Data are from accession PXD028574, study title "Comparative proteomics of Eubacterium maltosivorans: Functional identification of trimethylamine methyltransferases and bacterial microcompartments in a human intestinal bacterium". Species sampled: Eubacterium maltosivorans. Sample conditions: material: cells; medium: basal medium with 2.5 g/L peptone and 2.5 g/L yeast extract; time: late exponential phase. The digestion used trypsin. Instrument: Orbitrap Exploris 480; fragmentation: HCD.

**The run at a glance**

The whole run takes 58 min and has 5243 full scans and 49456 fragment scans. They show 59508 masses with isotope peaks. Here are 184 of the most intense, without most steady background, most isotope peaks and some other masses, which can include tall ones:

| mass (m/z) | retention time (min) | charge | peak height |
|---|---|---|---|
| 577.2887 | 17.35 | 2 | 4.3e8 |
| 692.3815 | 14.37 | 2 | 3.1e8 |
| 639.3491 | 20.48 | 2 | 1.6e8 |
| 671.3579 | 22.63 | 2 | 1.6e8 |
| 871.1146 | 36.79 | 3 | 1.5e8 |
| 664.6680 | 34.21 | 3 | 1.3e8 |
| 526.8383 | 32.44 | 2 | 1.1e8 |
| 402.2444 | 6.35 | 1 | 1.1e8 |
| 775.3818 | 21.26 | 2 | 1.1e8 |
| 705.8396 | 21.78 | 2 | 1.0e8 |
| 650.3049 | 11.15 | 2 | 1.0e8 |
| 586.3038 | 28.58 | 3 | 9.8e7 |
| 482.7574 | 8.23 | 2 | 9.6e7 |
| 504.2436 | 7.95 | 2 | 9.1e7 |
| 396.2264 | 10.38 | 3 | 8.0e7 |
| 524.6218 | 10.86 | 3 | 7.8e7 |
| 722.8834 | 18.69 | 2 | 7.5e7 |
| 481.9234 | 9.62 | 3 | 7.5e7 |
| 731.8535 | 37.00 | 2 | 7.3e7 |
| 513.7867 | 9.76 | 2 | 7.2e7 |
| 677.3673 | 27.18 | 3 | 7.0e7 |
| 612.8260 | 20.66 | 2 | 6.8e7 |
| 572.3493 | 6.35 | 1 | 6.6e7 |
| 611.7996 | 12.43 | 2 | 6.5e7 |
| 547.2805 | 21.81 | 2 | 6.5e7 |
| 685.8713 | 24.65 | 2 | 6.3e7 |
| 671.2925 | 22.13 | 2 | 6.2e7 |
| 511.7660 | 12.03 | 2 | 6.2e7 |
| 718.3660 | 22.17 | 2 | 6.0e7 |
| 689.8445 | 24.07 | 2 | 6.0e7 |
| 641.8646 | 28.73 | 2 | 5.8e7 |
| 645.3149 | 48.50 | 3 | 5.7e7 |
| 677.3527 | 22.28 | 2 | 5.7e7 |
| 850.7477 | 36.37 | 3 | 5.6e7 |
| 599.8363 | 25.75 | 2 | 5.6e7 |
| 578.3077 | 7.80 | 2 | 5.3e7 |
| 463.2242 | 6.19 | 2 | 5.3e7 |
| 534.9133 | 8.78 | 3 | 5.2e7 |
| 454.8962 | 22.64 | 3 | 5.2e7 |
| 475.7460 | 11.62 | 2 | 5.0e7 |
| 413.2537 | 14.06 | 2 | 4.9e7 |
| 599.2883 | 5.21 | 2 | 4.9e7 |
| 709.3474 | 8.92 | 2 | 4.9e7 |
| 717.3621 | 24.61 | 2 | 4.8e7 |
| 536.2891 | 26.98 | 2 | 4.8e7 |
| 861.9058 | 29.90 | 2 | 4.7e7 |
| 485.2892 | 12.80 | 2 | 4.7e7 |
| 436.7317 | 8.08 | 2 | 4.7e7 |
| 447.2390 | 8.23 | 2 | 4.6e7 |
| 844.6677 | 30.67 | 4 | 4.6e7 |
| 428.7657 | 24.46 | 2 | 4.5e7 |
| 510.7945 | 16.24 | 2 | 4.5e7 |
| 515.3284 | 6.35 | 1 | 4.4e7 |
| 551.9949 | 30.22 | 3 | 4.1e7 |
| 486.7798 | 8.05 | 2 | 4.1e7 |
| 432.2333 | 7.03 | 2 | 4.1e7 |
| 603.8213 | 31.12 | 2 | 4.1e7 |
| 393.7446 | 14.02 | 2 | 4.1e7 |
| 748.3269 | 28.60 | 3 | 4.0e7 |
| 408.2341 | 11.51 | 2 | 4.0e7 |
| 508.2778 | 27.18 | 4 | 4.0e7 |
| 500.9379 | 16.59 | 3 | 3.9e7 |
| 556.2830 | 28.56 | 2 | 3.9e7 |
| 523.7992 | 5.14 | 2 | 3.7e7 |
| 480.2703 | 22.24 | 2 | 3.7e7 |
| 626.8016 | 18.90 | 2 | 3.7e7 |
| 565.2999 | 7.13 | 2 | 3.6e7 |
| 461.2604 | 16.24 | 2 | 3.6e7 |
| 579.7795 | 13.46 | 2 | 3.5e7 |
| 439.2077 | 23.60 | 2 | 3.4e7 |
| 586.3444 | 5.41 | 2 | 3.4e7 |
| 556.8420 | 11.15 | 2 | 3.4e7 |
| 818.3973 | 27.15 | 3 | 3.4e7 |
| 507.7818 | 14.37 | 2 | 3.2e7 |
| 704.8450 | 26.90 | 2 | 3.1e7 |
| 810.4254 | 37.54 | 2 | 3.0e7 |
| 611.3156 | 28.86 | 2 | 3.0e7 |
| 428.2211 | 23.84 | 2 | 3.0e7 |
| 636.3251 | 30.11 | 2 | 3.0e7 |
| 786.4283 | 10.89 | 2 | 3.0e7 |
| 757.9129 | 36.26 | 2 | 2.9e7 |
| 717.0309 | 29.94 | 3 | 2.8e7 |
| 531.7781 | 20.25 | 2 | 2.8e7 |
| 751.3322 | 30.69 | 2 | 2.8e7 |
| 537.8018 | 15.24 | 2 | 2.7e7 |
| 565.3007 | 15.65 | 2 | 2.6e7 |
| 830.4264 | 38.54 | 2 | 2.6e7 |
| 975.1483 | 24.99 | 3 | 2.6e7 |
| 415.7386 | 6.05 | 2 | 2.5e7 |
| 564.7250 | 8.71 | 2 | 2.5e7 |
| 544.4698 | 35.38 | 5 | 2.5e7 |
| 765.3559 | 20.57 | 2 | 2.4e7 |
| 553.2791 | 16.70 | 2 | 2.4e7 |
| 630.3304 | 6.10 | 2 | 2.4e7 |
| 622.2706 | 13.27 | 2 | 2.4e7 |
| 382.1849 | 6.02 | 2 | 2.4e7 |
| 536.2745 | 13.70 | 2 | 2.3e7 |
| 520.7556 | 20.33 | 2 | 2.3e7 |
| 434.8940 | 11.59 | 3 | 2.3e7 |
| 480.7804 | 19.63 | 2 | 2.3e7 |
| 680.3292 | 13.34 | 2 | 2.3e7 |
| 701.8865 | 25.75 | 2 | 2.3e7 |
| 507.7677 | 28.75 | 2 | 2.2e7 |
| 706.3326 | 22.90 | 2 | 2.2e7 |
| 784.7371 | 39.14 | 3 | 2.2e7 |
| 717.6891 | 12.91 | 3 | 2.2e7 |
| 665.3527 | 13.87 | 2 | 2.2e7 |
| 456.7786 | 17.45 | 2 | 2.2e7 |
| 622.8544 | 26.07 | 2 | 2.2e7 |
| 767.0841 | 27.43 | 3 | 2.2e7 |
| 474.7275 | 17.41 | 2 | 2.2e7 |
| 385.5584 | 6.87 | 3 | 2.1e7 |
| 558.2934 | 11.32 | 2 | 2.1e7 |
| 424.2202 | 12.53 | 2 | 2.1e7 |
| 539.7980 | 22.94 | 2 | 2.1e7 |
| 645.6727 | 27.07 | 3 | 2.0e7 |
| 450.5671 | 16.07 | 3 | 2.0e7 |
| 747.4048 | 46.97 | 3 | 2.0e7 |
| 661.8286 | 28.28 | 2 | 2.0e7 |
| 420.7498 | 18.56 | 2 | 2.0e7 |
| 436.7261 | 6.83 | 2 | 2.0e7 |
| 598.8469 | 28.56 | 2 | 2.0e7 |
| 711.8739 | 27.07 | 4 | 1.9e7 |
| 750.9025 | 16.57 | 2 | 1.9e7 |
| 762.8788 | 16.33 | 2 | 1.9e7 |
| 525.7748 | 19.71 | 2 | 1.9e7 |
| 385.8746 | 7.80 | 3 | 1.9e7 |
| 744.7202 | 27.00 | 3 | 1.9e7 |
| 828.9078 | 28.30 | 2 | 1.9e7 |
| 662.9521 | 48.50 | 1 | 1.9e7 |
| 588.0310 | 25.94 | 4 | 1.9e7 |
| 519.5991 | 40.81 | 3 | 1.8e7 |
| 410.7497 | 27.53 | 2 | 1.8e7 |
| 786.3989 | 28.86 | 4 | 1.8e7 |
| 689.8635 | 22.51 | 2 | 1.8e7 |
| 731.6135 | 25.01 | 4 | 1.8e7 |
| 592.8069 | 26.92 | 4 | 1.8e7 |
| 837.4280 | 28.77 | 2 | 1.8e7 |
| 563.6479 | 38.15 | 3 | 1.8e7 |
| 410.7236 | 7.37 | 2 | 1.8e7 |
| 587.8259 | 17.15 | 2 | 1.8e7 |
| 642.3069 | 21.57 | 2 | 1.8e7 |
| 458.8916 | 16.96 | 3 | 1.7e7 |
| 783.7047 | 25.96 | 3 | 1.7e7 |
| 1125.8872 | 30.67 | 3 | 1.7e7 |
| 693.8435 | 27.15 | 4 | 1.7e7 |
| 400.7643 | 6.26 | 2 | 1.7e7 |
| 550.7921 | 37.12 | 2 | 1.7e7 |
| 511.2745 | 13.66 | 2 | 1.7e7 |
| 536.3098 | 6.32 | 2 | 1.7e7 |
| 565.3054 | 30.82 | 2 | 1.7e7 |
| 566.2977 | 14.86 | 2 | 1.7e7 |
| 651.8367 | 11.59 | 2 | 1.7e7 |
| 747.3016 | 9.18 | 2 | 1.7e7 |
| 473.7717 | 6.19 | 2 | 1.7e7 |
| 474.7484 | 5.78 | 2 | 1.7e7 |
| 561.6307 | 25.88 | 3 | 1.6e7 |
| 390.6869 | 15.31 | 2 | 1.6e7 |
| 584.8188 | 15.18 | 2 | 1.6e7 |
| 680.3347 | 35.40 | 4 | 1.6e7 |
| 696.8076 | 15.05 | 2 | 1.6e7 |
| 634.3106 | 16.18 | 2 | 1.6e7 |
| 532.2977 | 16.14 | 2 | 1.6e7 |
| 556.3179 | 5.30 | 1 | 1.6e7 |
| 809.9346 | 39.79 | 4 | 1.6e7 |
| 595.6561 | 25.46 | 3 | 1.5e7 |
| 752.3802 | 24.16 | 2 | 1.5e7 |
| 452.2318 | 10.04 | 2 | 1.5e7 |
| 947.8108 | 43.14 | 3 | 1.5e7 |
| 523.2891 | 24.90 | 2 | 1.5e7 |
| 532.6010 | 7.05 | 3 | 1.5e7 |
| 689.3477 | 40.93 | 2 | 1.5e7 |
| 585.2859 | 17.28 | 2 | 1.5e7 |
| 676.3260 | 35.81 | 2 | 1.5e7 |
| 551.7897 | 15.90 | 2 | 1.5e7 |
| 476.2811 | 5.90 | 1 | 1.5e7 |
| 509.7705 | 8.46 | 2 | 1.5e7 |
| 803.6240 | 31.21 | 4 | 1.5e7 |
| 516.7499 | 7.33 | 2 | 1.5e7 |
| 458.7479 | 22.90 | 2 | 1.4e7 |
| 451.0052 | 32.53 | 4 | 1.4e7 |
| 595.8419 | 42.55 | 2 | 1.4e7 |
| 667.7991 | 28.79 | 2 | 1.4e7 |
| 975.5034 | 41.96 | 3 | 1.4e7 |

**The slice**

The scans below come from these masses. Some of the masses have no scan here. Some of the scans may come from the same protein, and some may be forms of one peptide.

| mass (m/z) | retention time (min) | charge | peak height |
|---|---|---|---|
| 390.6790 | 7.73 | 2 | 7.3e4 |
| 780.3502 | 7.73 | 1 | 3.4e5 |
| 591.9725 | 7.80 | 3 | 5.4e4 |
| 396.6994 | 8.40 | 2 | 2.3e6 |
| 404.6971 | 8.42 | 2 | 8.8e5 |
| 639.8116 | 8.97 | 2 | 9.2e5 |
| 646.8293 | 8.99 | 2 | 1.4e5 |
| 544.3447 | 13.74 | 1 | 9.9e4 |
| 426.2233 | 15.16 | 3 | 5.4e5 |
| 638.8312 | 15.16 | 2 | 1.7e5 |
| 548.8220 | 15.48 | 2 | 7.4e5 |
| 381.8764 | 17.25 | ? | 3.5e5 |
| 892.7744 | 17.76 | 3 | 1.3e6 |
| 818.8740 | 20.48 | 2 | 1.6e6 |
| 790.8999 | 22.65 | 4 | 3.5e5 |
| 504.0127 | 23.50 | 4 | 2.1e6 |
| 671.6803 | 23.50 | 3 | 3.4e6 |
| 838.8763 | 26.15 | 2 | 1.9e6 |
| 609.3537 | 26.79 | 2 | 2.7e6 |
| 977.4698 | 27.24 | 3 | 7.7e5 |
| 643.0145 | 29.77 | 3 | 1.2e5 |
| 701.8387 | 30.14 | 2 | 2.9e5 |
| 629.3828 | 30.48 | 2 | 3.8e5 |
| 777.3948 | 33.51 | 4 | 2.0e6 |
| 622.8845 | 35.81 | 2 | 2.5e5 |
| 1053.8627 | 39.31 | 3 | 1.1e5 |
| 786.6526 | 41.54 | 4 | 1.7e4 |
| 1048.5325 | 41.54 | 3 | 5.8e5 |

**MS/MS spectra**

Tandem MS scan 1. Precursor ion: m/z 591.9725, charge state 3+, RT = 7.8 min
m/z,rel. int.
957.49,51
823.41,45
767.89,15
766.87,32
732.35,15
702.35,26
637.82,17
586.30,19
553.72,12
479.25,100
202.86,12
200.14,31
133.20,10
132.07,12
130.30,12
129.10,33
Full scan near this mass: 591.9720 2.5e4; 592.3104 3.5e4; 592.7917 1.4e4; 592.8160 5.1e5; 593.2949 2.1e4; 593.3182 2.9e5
Peptide candidates: {"KIEESTETLNSRGPGR": 0.90}
Assigned peaks: 586.30 = parent-NH3+++, 637.82 = y(12)++, 702.35 = y(13)++, 766.87 = y(14)++, 823.41 = y(15)++

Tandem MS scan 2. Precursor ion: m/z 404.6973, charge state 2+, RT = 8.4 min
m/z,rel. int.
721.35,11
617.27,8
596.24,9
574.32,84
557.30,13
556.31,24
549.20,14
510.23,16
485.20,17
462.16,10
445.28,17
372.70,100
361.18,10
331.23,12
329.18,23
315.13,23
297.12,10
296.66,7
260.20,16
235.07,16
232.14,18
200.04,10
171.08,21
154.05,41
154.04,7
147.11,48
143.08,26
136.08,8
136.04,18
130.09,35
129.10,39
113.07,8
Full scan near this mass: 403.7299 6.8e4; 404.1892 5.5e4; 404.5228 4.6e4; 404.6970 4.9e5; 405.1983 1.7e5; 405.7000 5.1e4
Peptide candidates: {"SM(+15.99)ENALK": 0.99}
Assigned peaks: 129.10 = y(1)-H2O, 130.09 = y(1)-NH3, 147.11 = y(1), 171.08 = b(2)-CH4SO, 235.07 = b(2), 260.20 = y(2), 297.12 = internal ENA-H2O, 315.13 = internal ENA, 329.18 = y(6)-CH4SO++, 331.23 = y(3), 361.18 = y(6)++, 372.70 = parent-CH4SO++, 445.28 = y(4), 462.16 = internal M(+15.99)ENA, 485.20 = b(5)-CH4SO, 549.20 = b(5), 556.31 = y(5)-H2O, 557.30 = y(5)-NH3, 574.32 = y(5), 721.35 = y(6)

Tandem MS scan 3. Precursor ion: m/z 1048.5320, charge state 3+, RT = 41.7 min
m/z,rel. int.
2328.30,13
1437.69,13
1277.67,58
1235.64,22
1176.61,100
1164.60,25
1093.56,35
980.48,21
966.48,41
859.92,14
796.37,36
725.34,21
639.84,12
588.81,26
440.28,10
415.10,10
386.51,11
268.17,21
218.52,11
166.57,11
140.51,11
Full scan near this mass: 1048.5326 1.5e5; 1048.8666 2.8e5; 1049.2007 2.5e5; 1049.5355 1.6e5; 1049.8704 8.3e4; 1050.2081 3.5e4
Peptide candidates: {"IRFGYEDVIAAGGSESTITPLGIAGFQSMR": 0.90}
Assigned peaks: 268.17 = internal PLG, 588.81 = y(11)++, 725.34 = y(6), 796.37 = y(7), 966.48 = y(9), 980.48 = b(8), 1093.56 = b(9), 1164.60 = b(10), 1176.61 = y(11), 1235.64 = b(11), 1277.67 = y(12), 1437.69 = y(28)++

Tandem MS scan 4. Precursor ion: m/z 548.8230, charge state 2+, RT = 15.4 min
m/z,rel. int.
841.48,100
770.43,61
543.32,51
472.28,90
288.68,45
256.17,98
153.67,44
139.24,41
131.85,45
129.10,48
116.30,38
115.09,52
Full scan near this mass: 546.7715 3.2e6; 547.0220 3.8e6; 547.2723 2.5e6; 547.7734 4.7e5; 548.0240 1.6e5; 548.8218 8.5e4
Peptide candidates: {"AALAQVAPEVK": 0.90}
Assigned peaks: 115.09 = a(2), 129.10 = y(1)-H2O, 256.17 = b(3), 472.28 = y(4), 543.32 = y(5), 841.48 = y(8)

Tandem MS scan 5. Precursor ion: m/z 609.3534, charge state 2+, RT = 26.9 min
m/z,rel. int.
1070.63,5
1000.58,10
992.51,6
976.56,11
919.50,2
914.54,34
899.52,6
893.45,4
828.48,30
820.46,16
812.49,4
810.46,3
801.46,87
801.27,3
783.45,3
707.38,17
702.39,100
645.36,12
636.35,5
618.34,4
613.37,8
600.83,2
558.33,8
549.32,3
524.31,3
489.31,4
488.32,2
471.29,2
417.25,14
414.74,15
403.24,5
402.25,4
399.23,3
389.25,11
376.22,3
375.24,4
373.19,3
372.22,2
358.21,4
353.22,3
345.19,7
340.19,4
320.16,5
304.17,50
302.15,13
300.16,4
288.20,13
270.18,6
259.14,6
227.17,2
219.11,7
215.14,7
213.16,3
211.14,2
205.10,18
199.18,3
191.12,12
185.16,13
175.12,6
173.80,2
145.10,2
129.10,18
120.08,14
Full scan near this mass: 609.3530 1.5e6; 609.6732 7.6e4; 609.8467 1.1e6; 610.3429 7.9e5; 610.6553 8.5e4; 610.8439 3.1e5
Peptide candidates: {"FGVIVGSGVGGLR": 0.99}
Assigned peaks: 120.08 = imm(F), 175.12 = y(1), 185.16 = internal VI-CO, 205.10 = b(2), 213.16 = internal VI, 270.18 = internal GVI, 288.20 = y(2), 304.17 = b(3), 389.25 = a(4), 402.25 = y(4), 417.25 = b(4), 558.33 = y(6), 645.36 = y(7), 702.39 = y(8), 783.45 = y(9)-H2O, 801.46 = y(9), 914.54 = y(10), 1070.63 = y(12)

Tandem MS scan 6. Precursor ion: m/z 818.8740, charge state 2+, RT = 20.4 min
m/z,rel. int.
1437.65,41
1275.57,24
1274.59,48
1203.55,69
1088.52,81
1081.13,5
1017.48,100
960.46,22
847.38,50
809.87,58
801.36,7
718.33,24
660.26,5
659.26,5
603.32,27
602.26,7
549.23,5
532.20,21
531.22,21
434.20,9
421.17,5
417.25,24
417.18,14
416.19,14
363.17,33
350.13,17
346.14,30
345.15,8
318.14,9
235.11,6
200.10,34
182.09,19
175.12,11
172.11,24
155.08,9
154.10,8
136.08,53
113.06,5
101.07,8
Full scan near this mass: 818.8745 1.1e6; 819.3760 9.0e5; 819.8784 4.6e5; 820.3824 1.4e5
Peptide candidates: {"QAYADAGLEDADIER": 0.99}
Assigned peaks: 101.07 = a(1), 136.08 = imm(Y), 172.11 = a(2), 175.12 = y(1), 182.09 = b(2)-H2O, 200.10 = b(2), 235.11 = internal AY, 345.15 = b(3)-H2O, 346.14 = b(3)-NH3, 350.13 = internal YAD, 363.17 = b(3), 416.19 = b(4)-H2O, 417.18 = b(4)-NH3, 417.25 = y(3), 421.17 = internal AYAD, 434.20 = b(4), 531.22 = b(5)-H2O, 532.20 = b(5)-NH3, 549.23 = b(5), 602.26 = b(6)-H2O, 603.32 = y(5), 660.26 = b(7)-NH3, 718.33 = y(6), 809.87 = parent-H2O++, 847.38 = y(7), 960.46 = y(8), 1017.48 = y(9), 1088.52 = y(10), 1203.55 = y(11), 1274.59 = y(12), 1437.65 = y(13)

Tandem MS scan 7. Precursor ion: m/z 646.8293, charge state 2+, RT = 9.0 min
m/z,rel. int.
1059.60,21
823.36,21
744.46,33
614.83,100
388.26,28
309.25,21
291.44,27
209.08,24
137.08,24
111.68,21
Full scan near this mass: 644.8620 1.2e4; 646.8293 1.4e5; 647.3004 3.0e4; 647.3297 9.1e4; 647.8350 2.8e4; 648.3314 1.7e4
Peptide candidates: {"SM(+15.99)ENALKDGALK": 0.60}
Assigned peaks: 388.26 = y(4), 614.83 = parent-CH4SO++, 744.46 = y(7)

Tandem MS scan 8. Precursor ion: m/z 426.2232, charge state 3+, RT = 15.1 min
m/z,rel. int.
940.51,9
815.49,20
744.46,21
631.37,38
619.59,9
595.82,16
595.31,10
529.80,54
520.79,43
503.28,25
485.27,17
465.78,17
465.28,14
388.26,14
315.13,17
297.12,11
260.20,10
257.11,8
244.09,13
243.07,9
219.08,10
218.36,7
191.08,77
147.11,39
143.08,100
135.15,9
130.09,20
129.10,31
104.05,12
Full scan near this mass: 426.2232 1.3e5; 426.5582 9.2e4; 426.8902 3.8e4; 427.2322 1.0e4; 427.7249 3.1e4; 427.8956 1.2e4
Against scan 2, the neutral mass is about 468.27 Da heavier. Recurring here: that scan's y(1) and y(2). Shifted by that mass, divided by the ion's charge: that scan's y(6)++ to 595.31 (y(11)++ here).
Peptide candidates: {"SMENALKDGALK": 0.99}
Assigned peaks: 104.05 = imm(M), 129.10 = y(1)-H2O, 130.09 = y(1)-NH3, 147.11 = y(1), 191.08 = a(2), 219.08 = b(2), 244.09 = internal EN, 260.20 = y(2), 297.12 = internal ENA-H2O, 315.13 = internal ENA, 388.26 = y(4), 465.28 = y(9)++, 465.78 = y(9)++ iso1, 485.27 = y(5)-H2O, 503.28 = y(5), 520.79 = y(10)-H2O++, 529.80 = y(10)++, 595.31 = y(11)++, 631.37 = y(6), 744.46 = y(7), 815.49 = y(8)

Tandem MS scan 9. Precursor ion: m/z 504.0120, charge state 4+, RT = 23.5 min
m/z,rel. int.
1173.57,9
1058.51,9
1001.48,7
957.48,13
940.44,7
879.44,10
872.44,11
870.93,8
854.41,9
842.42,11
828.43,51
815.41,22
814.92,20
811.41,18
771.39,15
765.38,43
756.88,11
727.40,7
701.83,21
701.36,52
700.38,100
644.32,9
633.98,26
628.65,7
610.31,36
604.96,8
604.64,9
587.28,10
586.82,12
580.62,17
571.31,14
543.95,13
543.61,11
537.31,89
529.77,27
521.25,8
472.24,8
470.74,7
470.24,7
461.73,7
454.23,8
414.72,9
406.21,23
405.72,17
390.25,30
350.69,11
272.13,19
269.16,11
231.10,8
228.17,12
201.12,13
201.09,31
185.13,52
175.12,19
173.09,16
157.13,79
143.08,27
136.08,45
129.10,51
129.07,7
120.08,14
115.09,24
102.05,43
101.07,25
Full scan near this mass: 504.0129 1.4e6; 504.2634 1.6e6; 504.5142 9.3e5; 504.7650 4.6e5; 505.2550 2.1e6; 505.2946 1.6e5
Peptide candidates: {"LAAEVKDLDTEQYFSKR": 0.99}
Assigned peaks: 101.07 = imm(Q), 102.05 = imm(E), 115.09 = internal AA-CO, 120.08 = imm(F), 136.08 = imm(Y), 143.08 = internal AA, 157.13 = a(2), 173.09 = internal AE-CO, 175.12 = y(1), 185.13 = b(2), 201.09 = internal AE, 228.17 = a(3), 231.10 = internal TE, 269.16 = y(4)++, 272.13 = internal AAE, 350.69 = y(5)++, 390.25 = y(3), 405.72 = y(6)-H2O++, 406.21 = y(6)-NH3++, 414.72 = y(6)++, 470.24 = y(7)-H2O++, 470.74 = y(7)-H2O++ iso1, 472.24 = internal EVKD, 521.25 = y(8)-NH3++, 529.77 = y(8)++, 537.31 = y(4), 543.61 = y(13)+++, 543.95 = y(13)+++ iso1, 587.28 = y(9)++, 610.31 = y(15)+++, 633.98 = y(16)+++, 700.38 = y(5), 727.40 = b(7), 765.38 = y(12)++, 811.41 = y(6)-NH3, 814.92 = y(13)++, 828.43 = y(6), 870.93 = y(14)-NH3++, 879.44 = y(14)++, 957.48 = y(7), 1173.57 = y(9)

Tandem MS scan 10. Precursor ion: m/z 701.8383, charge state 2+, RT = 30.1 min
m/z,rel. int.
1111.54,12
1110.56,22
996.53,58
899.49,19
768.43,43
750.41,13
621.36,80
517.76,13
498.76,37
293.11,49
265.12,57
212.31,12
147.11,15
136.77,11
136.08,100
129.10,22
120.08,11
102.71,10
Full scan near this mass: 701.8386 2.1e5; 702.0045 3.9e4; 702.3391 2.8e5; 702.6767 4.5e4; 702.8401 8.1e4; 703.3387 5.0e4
Peptide candidates: {"YENPMFPLYTK": 0.99}
Assigned peaks: 120.08 = imm(F), 129.10 = y(1)-H2O, 136.08 = imm(Y), 147.11 = y(1), 265.12 = a(2), 293.11 = b(2), 498.76 = y(8)++, 621.36 = y(5), 768.43 = y(6), 996.53 = y(8), 1110.56 = y(9)

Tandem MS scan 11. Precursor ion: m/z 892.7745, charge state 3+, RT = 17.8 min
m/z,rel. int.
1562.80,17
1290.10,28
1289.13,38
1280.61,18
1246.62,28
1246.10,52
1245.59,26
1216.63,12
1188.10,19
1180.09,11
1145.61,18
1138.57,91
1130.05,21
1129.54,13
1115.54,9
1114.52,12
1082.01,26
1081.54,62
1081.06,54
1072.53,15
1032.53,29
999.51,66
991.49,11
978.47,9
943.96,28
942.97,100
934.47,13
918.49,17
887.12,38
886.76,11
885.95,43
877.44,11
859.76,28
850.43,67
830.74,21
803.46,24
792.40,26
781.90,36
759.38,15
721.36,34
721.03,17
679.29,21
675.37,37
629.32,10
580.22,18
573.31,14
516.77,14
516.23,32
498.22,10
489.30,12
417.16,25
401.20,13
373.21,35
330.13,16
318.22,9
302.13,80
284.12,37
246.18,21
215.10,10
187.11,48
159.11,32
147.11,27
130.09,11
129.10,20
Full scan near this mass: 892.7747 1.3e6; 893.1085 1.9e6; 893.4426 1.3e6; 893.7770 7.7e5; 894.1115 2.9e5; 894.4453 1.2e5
Peptide candidates: {"VSDVDYINAHGTSTALNDKGETAAVK": 0.99}
Assigned peaks: 129.10 = y(1)-H2O, 130.09 = y(1)-NH3, 147.11 = y(1), 159.11 = y(3)++, 187.11 = b(2), 215.10 = internal DV, 246.18 = y(2), 284.12 = b(3)-H2O, 302.13 = b(3), 330.13 = internal DVD, 373.21 = a(4), 401.20 = b(4), 417.16 = internal SDVD, 489.30 = y(5), 498.22 = b(5)-H2O, 516.23 = b(5), 516.77 = y(10)++, 573.31 = y(11)++, 675.37 = y(7), 679.29 = b(6), 781.90 = y(16)++, 792.40 = y(23)+++, 803.46 = y(8), 830.74 = y(24)+++, 850.43 = y(17)++, 877.44 = y(18)-NH3++, 885.95 = y(18)++, 886.76 = parent-H2O+++, 918.49 = y(9), 934.47 = y(19)-NH3++, 942.97 = y(19)++, 999.51 = y(20)++, 1032.53 = y(10), 1072.53 = y(21)-NH3++, 1081.06 = y(21)++, 1114.52 = b(10), 1129.54 = y(22)-H2O++, 1130.05 = y(22)-NH3++, 1138.57 = y(22)++, 1145.61 = y(11), 1188.10 = y(23)++, 1216.63 = y(12), 1245.59 = y(24)++, 1246.10 = y(24)++ iso1, 1280.61 = y(25)-NH3++, 1289.13 = y(25)++, 1562.80 = y(16)

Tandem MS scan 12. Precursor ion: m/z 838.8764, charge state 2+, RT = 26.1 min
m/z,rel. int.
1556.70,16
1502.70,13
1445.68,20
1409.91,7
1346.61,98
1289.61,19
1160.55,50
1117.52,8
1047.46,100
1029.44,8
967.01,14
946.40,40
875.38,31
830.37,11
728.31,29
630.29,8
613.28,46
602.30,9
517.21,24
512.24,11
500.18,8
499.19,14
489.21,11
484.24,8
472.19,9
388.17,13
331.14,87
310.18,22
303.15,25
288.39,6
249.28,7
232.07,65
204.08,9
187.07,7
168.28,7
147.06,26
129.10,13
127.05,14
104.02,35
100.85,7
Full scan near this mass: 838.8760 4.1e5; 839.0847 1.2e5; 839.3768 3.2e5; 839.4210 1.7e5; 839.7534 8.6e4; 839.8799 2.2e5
Peptide candidates: {"C(+71.04)GVGEITAFDTSDYK": 0.90}
Assigned peaks: 129.10 = y(1)-H2O, 147.06 = a(1), 187.07 = internal GE, 204.08 = a(2), 232.07 = b(2), 303.15 = a(3), 310.18 = y(2), 331.14 = b(3), 388.17 = b(4), 489.21 = a(5), 499.19 = b(5)-H2O, 512.24 = y(4), 517.21 = b(5), 613.28 = y(5), 630.29 = b(6), 728.31 = y(6), 830.37 = parent-NH3++, 875.38 = y(7), 946.40 = y(8), 1029.44 = y(9)-H2O, 1047.46 = y(9), 1160.55 = y(10), 1289.61 = y(11), 1346.61 = y(12), 1445.68 = y(13), 1502.70 = y(14)

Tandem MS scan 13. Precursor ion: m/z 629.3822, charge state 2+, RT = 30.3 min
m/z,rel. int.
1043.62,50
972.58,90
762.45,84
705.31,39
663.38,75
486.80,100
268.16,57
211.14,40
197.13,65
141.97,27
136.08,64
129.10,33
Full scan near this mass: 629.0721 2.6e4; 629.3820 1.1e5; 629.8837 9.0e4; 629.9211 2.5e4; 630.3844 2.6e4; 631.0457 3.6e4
Peptide candidates: {"LTAPLVFAGAVAK": 0.90}
Assigned peaks: 129.10 = y(1)-H2O, 197.13 = b(2)-H2O, 211.14 = internal PL, 268.16 = b(3)-H2O, 486.80 = y(10)++, 663.38 = y(7), 762.45 = y(8), 972.58 = y(10), 1043.62 = y(11)

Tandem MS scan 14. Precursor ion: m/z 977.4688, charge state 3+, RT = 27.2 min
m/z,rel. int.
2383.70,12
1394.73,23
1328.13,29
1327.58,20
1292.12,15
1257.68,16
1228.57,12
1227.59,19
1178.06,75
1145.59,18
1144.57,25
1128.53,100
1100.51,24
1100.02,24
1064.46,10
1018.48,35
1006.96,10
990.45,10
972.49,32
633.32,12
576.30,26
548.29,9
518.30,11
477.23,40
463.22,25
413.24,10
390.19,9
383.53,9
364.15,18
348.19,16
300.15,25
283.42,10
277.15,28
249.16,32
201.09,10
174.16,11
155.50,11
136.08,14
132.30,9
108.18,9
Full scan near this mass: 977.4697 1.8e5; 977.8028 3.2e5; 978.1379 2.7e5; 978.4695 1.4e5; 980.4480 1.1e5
Peptide candidates: {"IYAEVVGYGASCDAHHITAPLEDGSGAVK": 0.90}
Assigned peaks: 136.08 = imm(Y), 201.09 = internal AE, 249.16 = a(2), 277.15 = b(2), 300.15 = internal AEV, 348.19 = b(3), 364.15 = internal YAE, 463.22 = internal YAEV, 477.23 = b(4), 518.30 = y(6), 576.30 = b(5), 633.32 = y(7), 972.49 = y(10), 1018.48 = y(21)++, 1100.02 = y(22)++, 1128.53 = y(23)++, 1144.57 = y(12), 1178.06 = y(24)++, 1227.59 = y(25)++, 1257.68 = y(13), 1292.12 = y(26)++, 1394.73 = y(14)

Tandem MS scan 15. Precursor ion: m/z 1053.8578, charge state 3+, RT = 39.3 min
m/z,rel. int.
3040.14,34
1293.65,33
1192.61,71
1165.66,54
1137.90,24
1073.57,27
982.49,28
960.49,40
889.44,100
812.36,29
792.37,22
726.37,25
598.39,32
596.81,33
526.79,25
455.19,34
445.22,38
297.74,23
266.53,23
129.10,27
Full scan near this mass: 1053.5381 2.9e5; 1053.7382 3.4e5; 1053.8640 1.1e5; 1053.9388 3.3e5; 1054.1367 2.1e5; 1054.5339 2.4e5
Compared with scan 3, this peptide measures about 15.98 Da heavier. Shifted by that mass, divided by the ion's charge: that scan's y(7) to 812.36, y(11) to 1192.61, y(11)++ to 596.81, y(12) to 1293.65.
Peptide candidates: {"IRFGYEDVIAAGGSESTITPLGIAGFQSM(+15.99)R": 0.60}
Assigned peaks: 596.81 = y(11)++, 812.36 = y(7), 982.49 = y(9), 1192.61 = y(11), 1293.65 = y(12)

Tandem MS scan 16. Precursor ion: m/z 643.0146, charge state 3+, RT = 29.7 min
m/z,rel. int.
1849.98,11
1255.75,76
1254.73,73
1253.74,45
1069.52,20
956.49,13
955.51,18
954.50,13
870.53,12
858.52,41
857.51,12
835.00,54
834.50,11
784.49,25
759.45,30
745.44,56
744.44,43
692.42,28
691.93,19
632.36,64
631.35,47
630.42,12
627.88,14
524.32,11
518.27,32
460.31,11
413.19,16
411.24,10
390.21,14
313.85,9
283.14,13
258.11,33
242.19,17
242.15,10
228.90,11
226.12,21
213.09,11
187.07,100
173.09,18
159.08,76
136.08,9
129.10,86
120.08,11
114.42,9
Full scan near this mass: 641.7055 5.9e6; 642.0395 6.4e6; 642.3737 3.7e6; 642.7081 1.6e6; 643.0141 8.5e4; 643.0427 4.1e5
Peptide candidates: {"SMTGHLLGGSGAVEAVITVK": 0.60}
Assigned peaks: 129.10 = y(1)-H2O, 460.31 = y(4), 630.42 = y(6), 759.45 = y(7), 858.52 = y(8), 1069.52 = b(12)
Probable second peptide in the scan: DAATALKPGQILLLQNTR, 3+, precursor 641.70. Ions: 187.07 = b(2), 258.11 = b(3), 390.21 = y(3), 518.27 = y(4), 631.35 = y(5), 744.44 = y(6)

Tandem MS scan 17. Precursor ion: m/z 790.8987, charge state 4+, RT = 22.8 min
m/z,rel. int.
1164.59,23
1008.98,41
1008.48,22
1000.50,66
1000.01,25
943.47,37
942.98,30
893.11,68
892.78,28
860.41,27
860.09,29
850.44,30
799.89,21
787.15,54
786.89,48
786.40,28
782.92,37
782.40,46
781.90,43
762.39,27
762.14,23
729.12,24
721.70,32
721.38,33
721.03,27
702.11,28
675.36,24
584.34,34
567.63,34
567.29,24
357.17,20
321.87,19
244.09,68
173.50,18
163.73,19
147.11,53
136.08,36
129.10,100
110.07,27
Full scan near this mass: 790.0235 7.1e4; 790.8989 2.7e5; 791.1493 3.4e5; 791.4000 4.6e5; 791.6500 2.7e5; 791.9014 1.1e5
Against scan 11, the neutral mass is about 484.26 Da heavier. The peaks in common include scan 11's y(1), y(7), y(16)++, y(17)++ and y(19)++. Shifted by that mass: that scan's b(3) to 786.40 (b(8) here), b(5) to 1000.50 (b(10) here).
Peptide candidates: {"DGALKVSDVDYINAHGTSTALNDKGETAAVK": 0.90}
Assigned peaks: 110.07 = imm(H), 129.10 = y(1)-H2O, 136.08 = imm(Y), 147.11 = y(1), 244.09 = b(3), 357.17 = b(4), 567.29 = y(17)+++, 567.63 = y(17)+++ iso1, 584.34 = b(6), 675.36 = y(7), 721.03 = y(21)+++, 762.14 = y(30)++++, 762.39 = y(30)++++ iso1, 781.90 = y(16)++, 782.40 = y(16)++ iso1, 786.40 = b(8), 799.89 = b(15)++, 850.44 = y(17)++, 892.78 = y(26)+++, 893.11 = y(26)+++ iso1, 942.98 = y(19)++, 1000.50 = b(10), 1008.48 = b(20)++, 1008.98 = b(20)++ iso1

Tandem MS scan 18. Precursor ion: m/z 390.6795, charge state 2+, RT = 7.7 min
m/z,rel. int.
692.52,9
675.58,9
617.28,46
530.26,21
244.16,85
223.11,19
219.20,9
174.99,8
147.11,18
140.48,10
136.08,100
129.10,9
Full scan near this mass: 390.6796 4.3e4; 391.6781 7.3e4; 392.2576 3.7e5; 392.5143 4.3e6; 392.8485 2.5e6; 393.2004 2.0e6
Peptide candidates: {"YSGNDPK": 0.98}
Assigned peaks: 129.10 = y(1)-H2O, 136.08 = imm(Y), 147.11 = y(1), 223.11 = a(2), 244.16 = y(2), 530.26 = y(5), 617.28 = y(6)

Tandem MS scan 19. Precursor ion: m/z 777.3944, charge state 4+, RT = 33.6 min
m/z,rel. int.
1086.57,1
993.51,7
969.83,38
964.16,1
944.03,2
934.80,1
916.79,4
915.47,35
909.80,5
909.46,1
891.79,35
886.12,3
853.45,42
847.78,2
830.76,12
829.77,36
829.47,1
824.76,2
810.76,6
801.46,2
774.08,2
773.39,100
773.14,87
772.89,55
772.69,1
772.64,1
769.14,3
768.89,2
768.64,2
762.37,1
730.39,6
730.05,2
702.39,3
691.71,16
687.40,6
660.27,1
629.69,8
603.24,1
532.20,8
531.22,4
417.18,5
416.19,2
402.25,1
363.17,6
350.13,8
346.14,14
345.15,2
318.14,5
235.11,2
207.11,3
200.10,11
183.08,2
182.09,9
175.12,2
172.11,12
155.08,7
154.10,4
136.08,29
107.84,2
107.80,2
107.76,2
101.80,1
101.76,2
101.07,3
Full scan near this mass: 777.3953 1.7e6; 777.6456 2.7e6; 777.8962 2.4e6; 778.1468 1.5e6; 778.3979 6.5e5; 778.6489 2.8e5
Relative to scan 6, this peptide measures about 1469.82 Da heavier. Recurring here: that scan's b(2), b(3) and y(1).
Peptide candidates: {"QAYADAGLEDADIERDRFGVIVGSGVGGLR": 0.99}
Assigned peaks: 101.07 = a(1), 136.08 = imm(Y), 172.11 = a(2), 175.12 = y(1), 182.09 = b(2)-H2O, 183.08 = b(2)-NH3, 200.10 = b(2), 207.11 = internal AY-CO, 235.11 = internal AY, 345.15 = b(3)-H2O, 346.14 = b(3)-NH3, 350.13 = internal YAD, 363.17 = b(3), 402.25 = y(4), 416.19 = b(4)-H2O, 417.18 = b(4)-NH3, 531.22 = b(5)-H2O, 532.20 = b(5)-NH3, 603.24 = b(6)-NH3, 629.69 = y(18)+++, 660.27 = b(7)-NH3, 687.40 = y(14)++, 691.71 = y(20)+++, 702.39 = y(8), 730.05 = y(21)+++, 772.89 = parent-H2O++++, 773.14 = parent-NH3++++, 773.39 = parent-NH3++++ iso1, 801.46 = y(9), 810.76 = y(23)+++, 829.77 = y(24)+++, 853.45 = y(25)+++, 891.79 = y(26)+++, 915.47 = y(27)+++, 944.03 = y(18)++, 969.83 = y(28)+++, 993.51 = y(29)+++

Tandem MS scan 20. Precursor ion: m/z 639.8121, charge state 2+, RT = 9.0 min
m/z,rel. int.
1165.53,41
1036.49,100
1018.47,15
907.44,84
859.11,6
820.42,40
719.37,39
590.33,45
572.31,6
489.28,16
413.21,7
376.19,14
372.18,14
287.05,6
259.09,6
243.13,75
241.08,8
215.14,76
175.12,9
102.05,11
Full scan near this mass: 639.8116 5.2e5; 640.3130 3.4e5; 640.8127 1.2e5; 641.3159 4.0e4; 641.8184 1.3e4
Peptide candidates: {"IEESTETLNSR": 0.99}
Assigned peaks: 102.05 = imm(E), 175.12 = y(1), 215.14 = a(2), 241.08 = internal EE-H2O, 243.13 = b(2), 259.09 = internal EE, 372.18 = b(3), 376.19 = y(3), 489.28 = y(4), 590.33 = y(5), 719.37 = y(6), 820.42 = y(7), 907.44 = y(8), 1036.49 = y(9), 1165.53 = y(10)

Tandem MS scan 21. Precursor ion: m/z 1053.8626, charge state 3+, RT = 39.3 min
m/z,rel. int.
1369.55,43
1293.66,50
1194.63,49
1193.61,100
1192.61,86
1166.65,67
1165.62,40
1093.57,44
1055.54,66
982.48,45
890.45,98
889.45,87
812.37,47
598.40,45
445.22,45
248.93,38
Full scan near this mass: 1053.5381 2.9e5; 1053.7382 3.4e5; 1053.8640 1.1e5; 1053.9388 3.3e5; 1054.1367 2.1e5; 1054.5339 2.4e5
Relative to scan 3, this peptide measures about 15.99 Da heavier. Shared peaks include that scan's b(9). Moved by the same mass: scan 3's y(7) to 812.37, y(9) to 982.48, y(11) to 1192.61, y(12) to 1293.66.
Peptide candidates: {"IRFGYEDVIAAGGSESTITPLGIAGFQSM(+15.99)R": 0.60}
Assigned peaks: 812.37 = y(7), 982.48 = y(9), 1093.57 = b(9), 1192.61 = y(11), 1193.61 = y(11) iso1, 1293.66 = y(12)

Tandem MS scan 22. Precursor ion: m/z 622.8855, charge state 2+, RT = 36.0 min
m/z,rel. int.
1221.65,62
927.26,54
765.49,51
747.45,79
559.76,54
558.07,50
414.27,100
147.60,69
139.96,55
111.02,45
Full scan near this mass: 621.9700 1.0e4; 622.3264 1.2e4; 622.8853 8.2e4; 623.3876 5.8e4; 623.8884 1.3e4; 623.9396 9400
Peptide candidates: {"LSALLFSVPAVK": 0.60}
Assigned peaks: 414.27 = y(4), 747.45 = y(7)

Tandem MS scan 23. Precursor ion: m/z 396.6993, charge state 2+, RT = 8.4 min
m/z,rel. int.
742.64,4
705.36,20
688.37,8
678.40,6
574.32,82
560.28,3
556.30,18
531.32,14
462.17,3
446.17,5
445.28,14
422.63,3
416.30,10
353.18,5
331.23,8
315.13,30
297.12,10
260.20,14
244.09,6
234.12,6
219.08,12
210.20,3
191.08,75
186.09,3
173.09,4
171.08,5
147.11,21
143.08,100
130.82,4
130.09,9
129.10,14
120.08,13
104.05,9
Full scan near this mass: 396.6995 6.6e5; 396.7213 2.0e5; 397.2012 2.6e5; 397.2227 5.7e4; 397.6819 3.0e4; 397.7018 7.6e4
Relative to scan 2, the neutral mass is about 16.00 Da lighter. Shared peaks include scan 2's y(1), y(2), y(3), y(4) and y(5). Shifted by that mass, divided by the ion's charge: that scan's b(2) to 219.08, y(6) to 705.36, y(6)++ to 353.18.
Peptide candidates: {"SMENALK": 0.99}
Assigned peaks: 104.05 = imm(M), 129.10 = y(1)-H2O, 130.09 = y(1)-NH3, 147.11 = y(1), 186.09 = internal NA, 191.08 = a(2), 219.08 = b(2), 244.09 = internal EN, 260.20 = y(2), 297.12 = internal ENA-H2O, 315.13 = internal ENA, 331.23 = y(3), 353.18 = y(6)++, 445.28 = y(4), 446.17 = internal MENA, 462.17 = b(4), 556.30 = y(5)-H2O, 574.32 = y(5), 705.36 = y(6)

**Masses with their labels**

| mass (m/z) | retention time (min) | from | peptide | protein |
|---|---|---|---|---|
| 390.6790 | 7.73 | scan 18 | YSGNDPK | fabF |
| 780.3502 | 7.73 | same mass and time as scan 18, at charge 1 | YSGNDPK | fabF |
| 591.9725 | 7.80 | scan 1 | KIEESTETLNSRGPGR | fabF |
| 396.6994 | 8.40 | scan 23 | SMENALK | fabF |
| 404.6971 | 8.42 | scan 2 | SM(+15.99)ENALK | fabF |
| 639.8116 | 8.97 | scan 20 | IEESTETLNSR | fabF |
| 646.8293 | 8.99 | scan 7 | SM(+15.99)ENALKDGALK (uncertain) | fabF, if the peptide is right |
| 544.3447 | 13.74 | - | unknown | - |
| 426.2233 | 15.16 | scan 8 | SMENALKDGALK | fabF |
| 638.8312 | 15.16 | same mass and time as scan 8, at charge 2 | SMENALKDGALK | fabF |
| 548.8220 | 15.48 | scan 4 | AALAQVAPEVK | aroC |
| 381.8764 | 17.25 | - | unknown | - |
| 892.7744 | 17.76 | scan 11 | VSDVDYINAHGTSTALNDKGETAAVK | fabF |
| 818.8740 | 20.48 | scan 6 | QAYADAGLEDADIER | fabF |
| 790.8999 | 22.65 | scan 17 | DGALKVSDVDYINAHGTSTALNDKGETAAVK | fabF |
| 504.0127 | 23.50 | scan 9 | LAAEVKDLDTEQYFSKR | fabF |
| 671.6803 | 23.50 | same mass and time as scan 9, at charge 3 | LAAEVKDLDTEQYFSKR | fabF |
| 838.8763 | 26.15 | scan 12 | C(+71.04)GVGEITAFDTSDYK | fabF |
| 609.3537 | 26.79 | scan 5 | FGVIVGSGVGGLR | fabF |
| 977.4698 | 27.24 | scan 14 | IYAEVVGYGASCDAHHITAPLEDGSGAVK | fabF |
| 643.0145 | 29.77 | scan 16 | SMTGHLLGGSGAVEAVITVK (uncertain) | fabF, if the peptide is right |
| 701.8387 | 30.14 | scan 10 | YENPMFPLYTK | aroC |
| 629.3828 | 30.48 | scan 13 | LTAPLVFAGAVAK | aroC |
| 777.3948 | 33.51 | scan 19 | QAYADAGLEDADIERDRFGVIVGSGVGGLR | fabF |
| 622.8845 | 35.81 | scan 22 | LSALLFSVPAVK (uncertain) | aroC, if the peptide is right |
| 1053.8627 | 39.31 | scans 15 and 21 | IRFGYEDVIAAGGSESTITPLGIAGFQSM(+15.99)R (uncertain) | fabF, if the peptide is right |
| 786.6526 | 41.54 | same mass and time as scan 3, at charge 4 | IRFGYEDVIAAGGSESTITPLGIAGFQSMR | fabF |
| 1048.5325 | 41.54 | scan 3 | IRFGYEDVIAAGGSESTITPLGIAGFQSMR | fabF |

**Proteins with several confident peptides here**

- Scans 1, 2, 3, 5, 6, 8, 9, 11, 12, 14, 17, 18, 19, 20 and 23: 14 peptides of 3-oxoacyl-[acyl-carrier-protein] synthase 2 (fabF, A0A4P9C408). These scans cover residues 31-45, 48-64, 82-127, 176-205, 208-214 and 251-317 of its 411 residues. Scans 7, 15, 16 and 21 may belong here too.
- Scans 4, 10 and 13: 3 peptides of Chorismate synthase (aroC, A0A4P9CB87). These scans cover residues 130-153 and 180-190 of its 357 residues. Scan 22 may belong here too.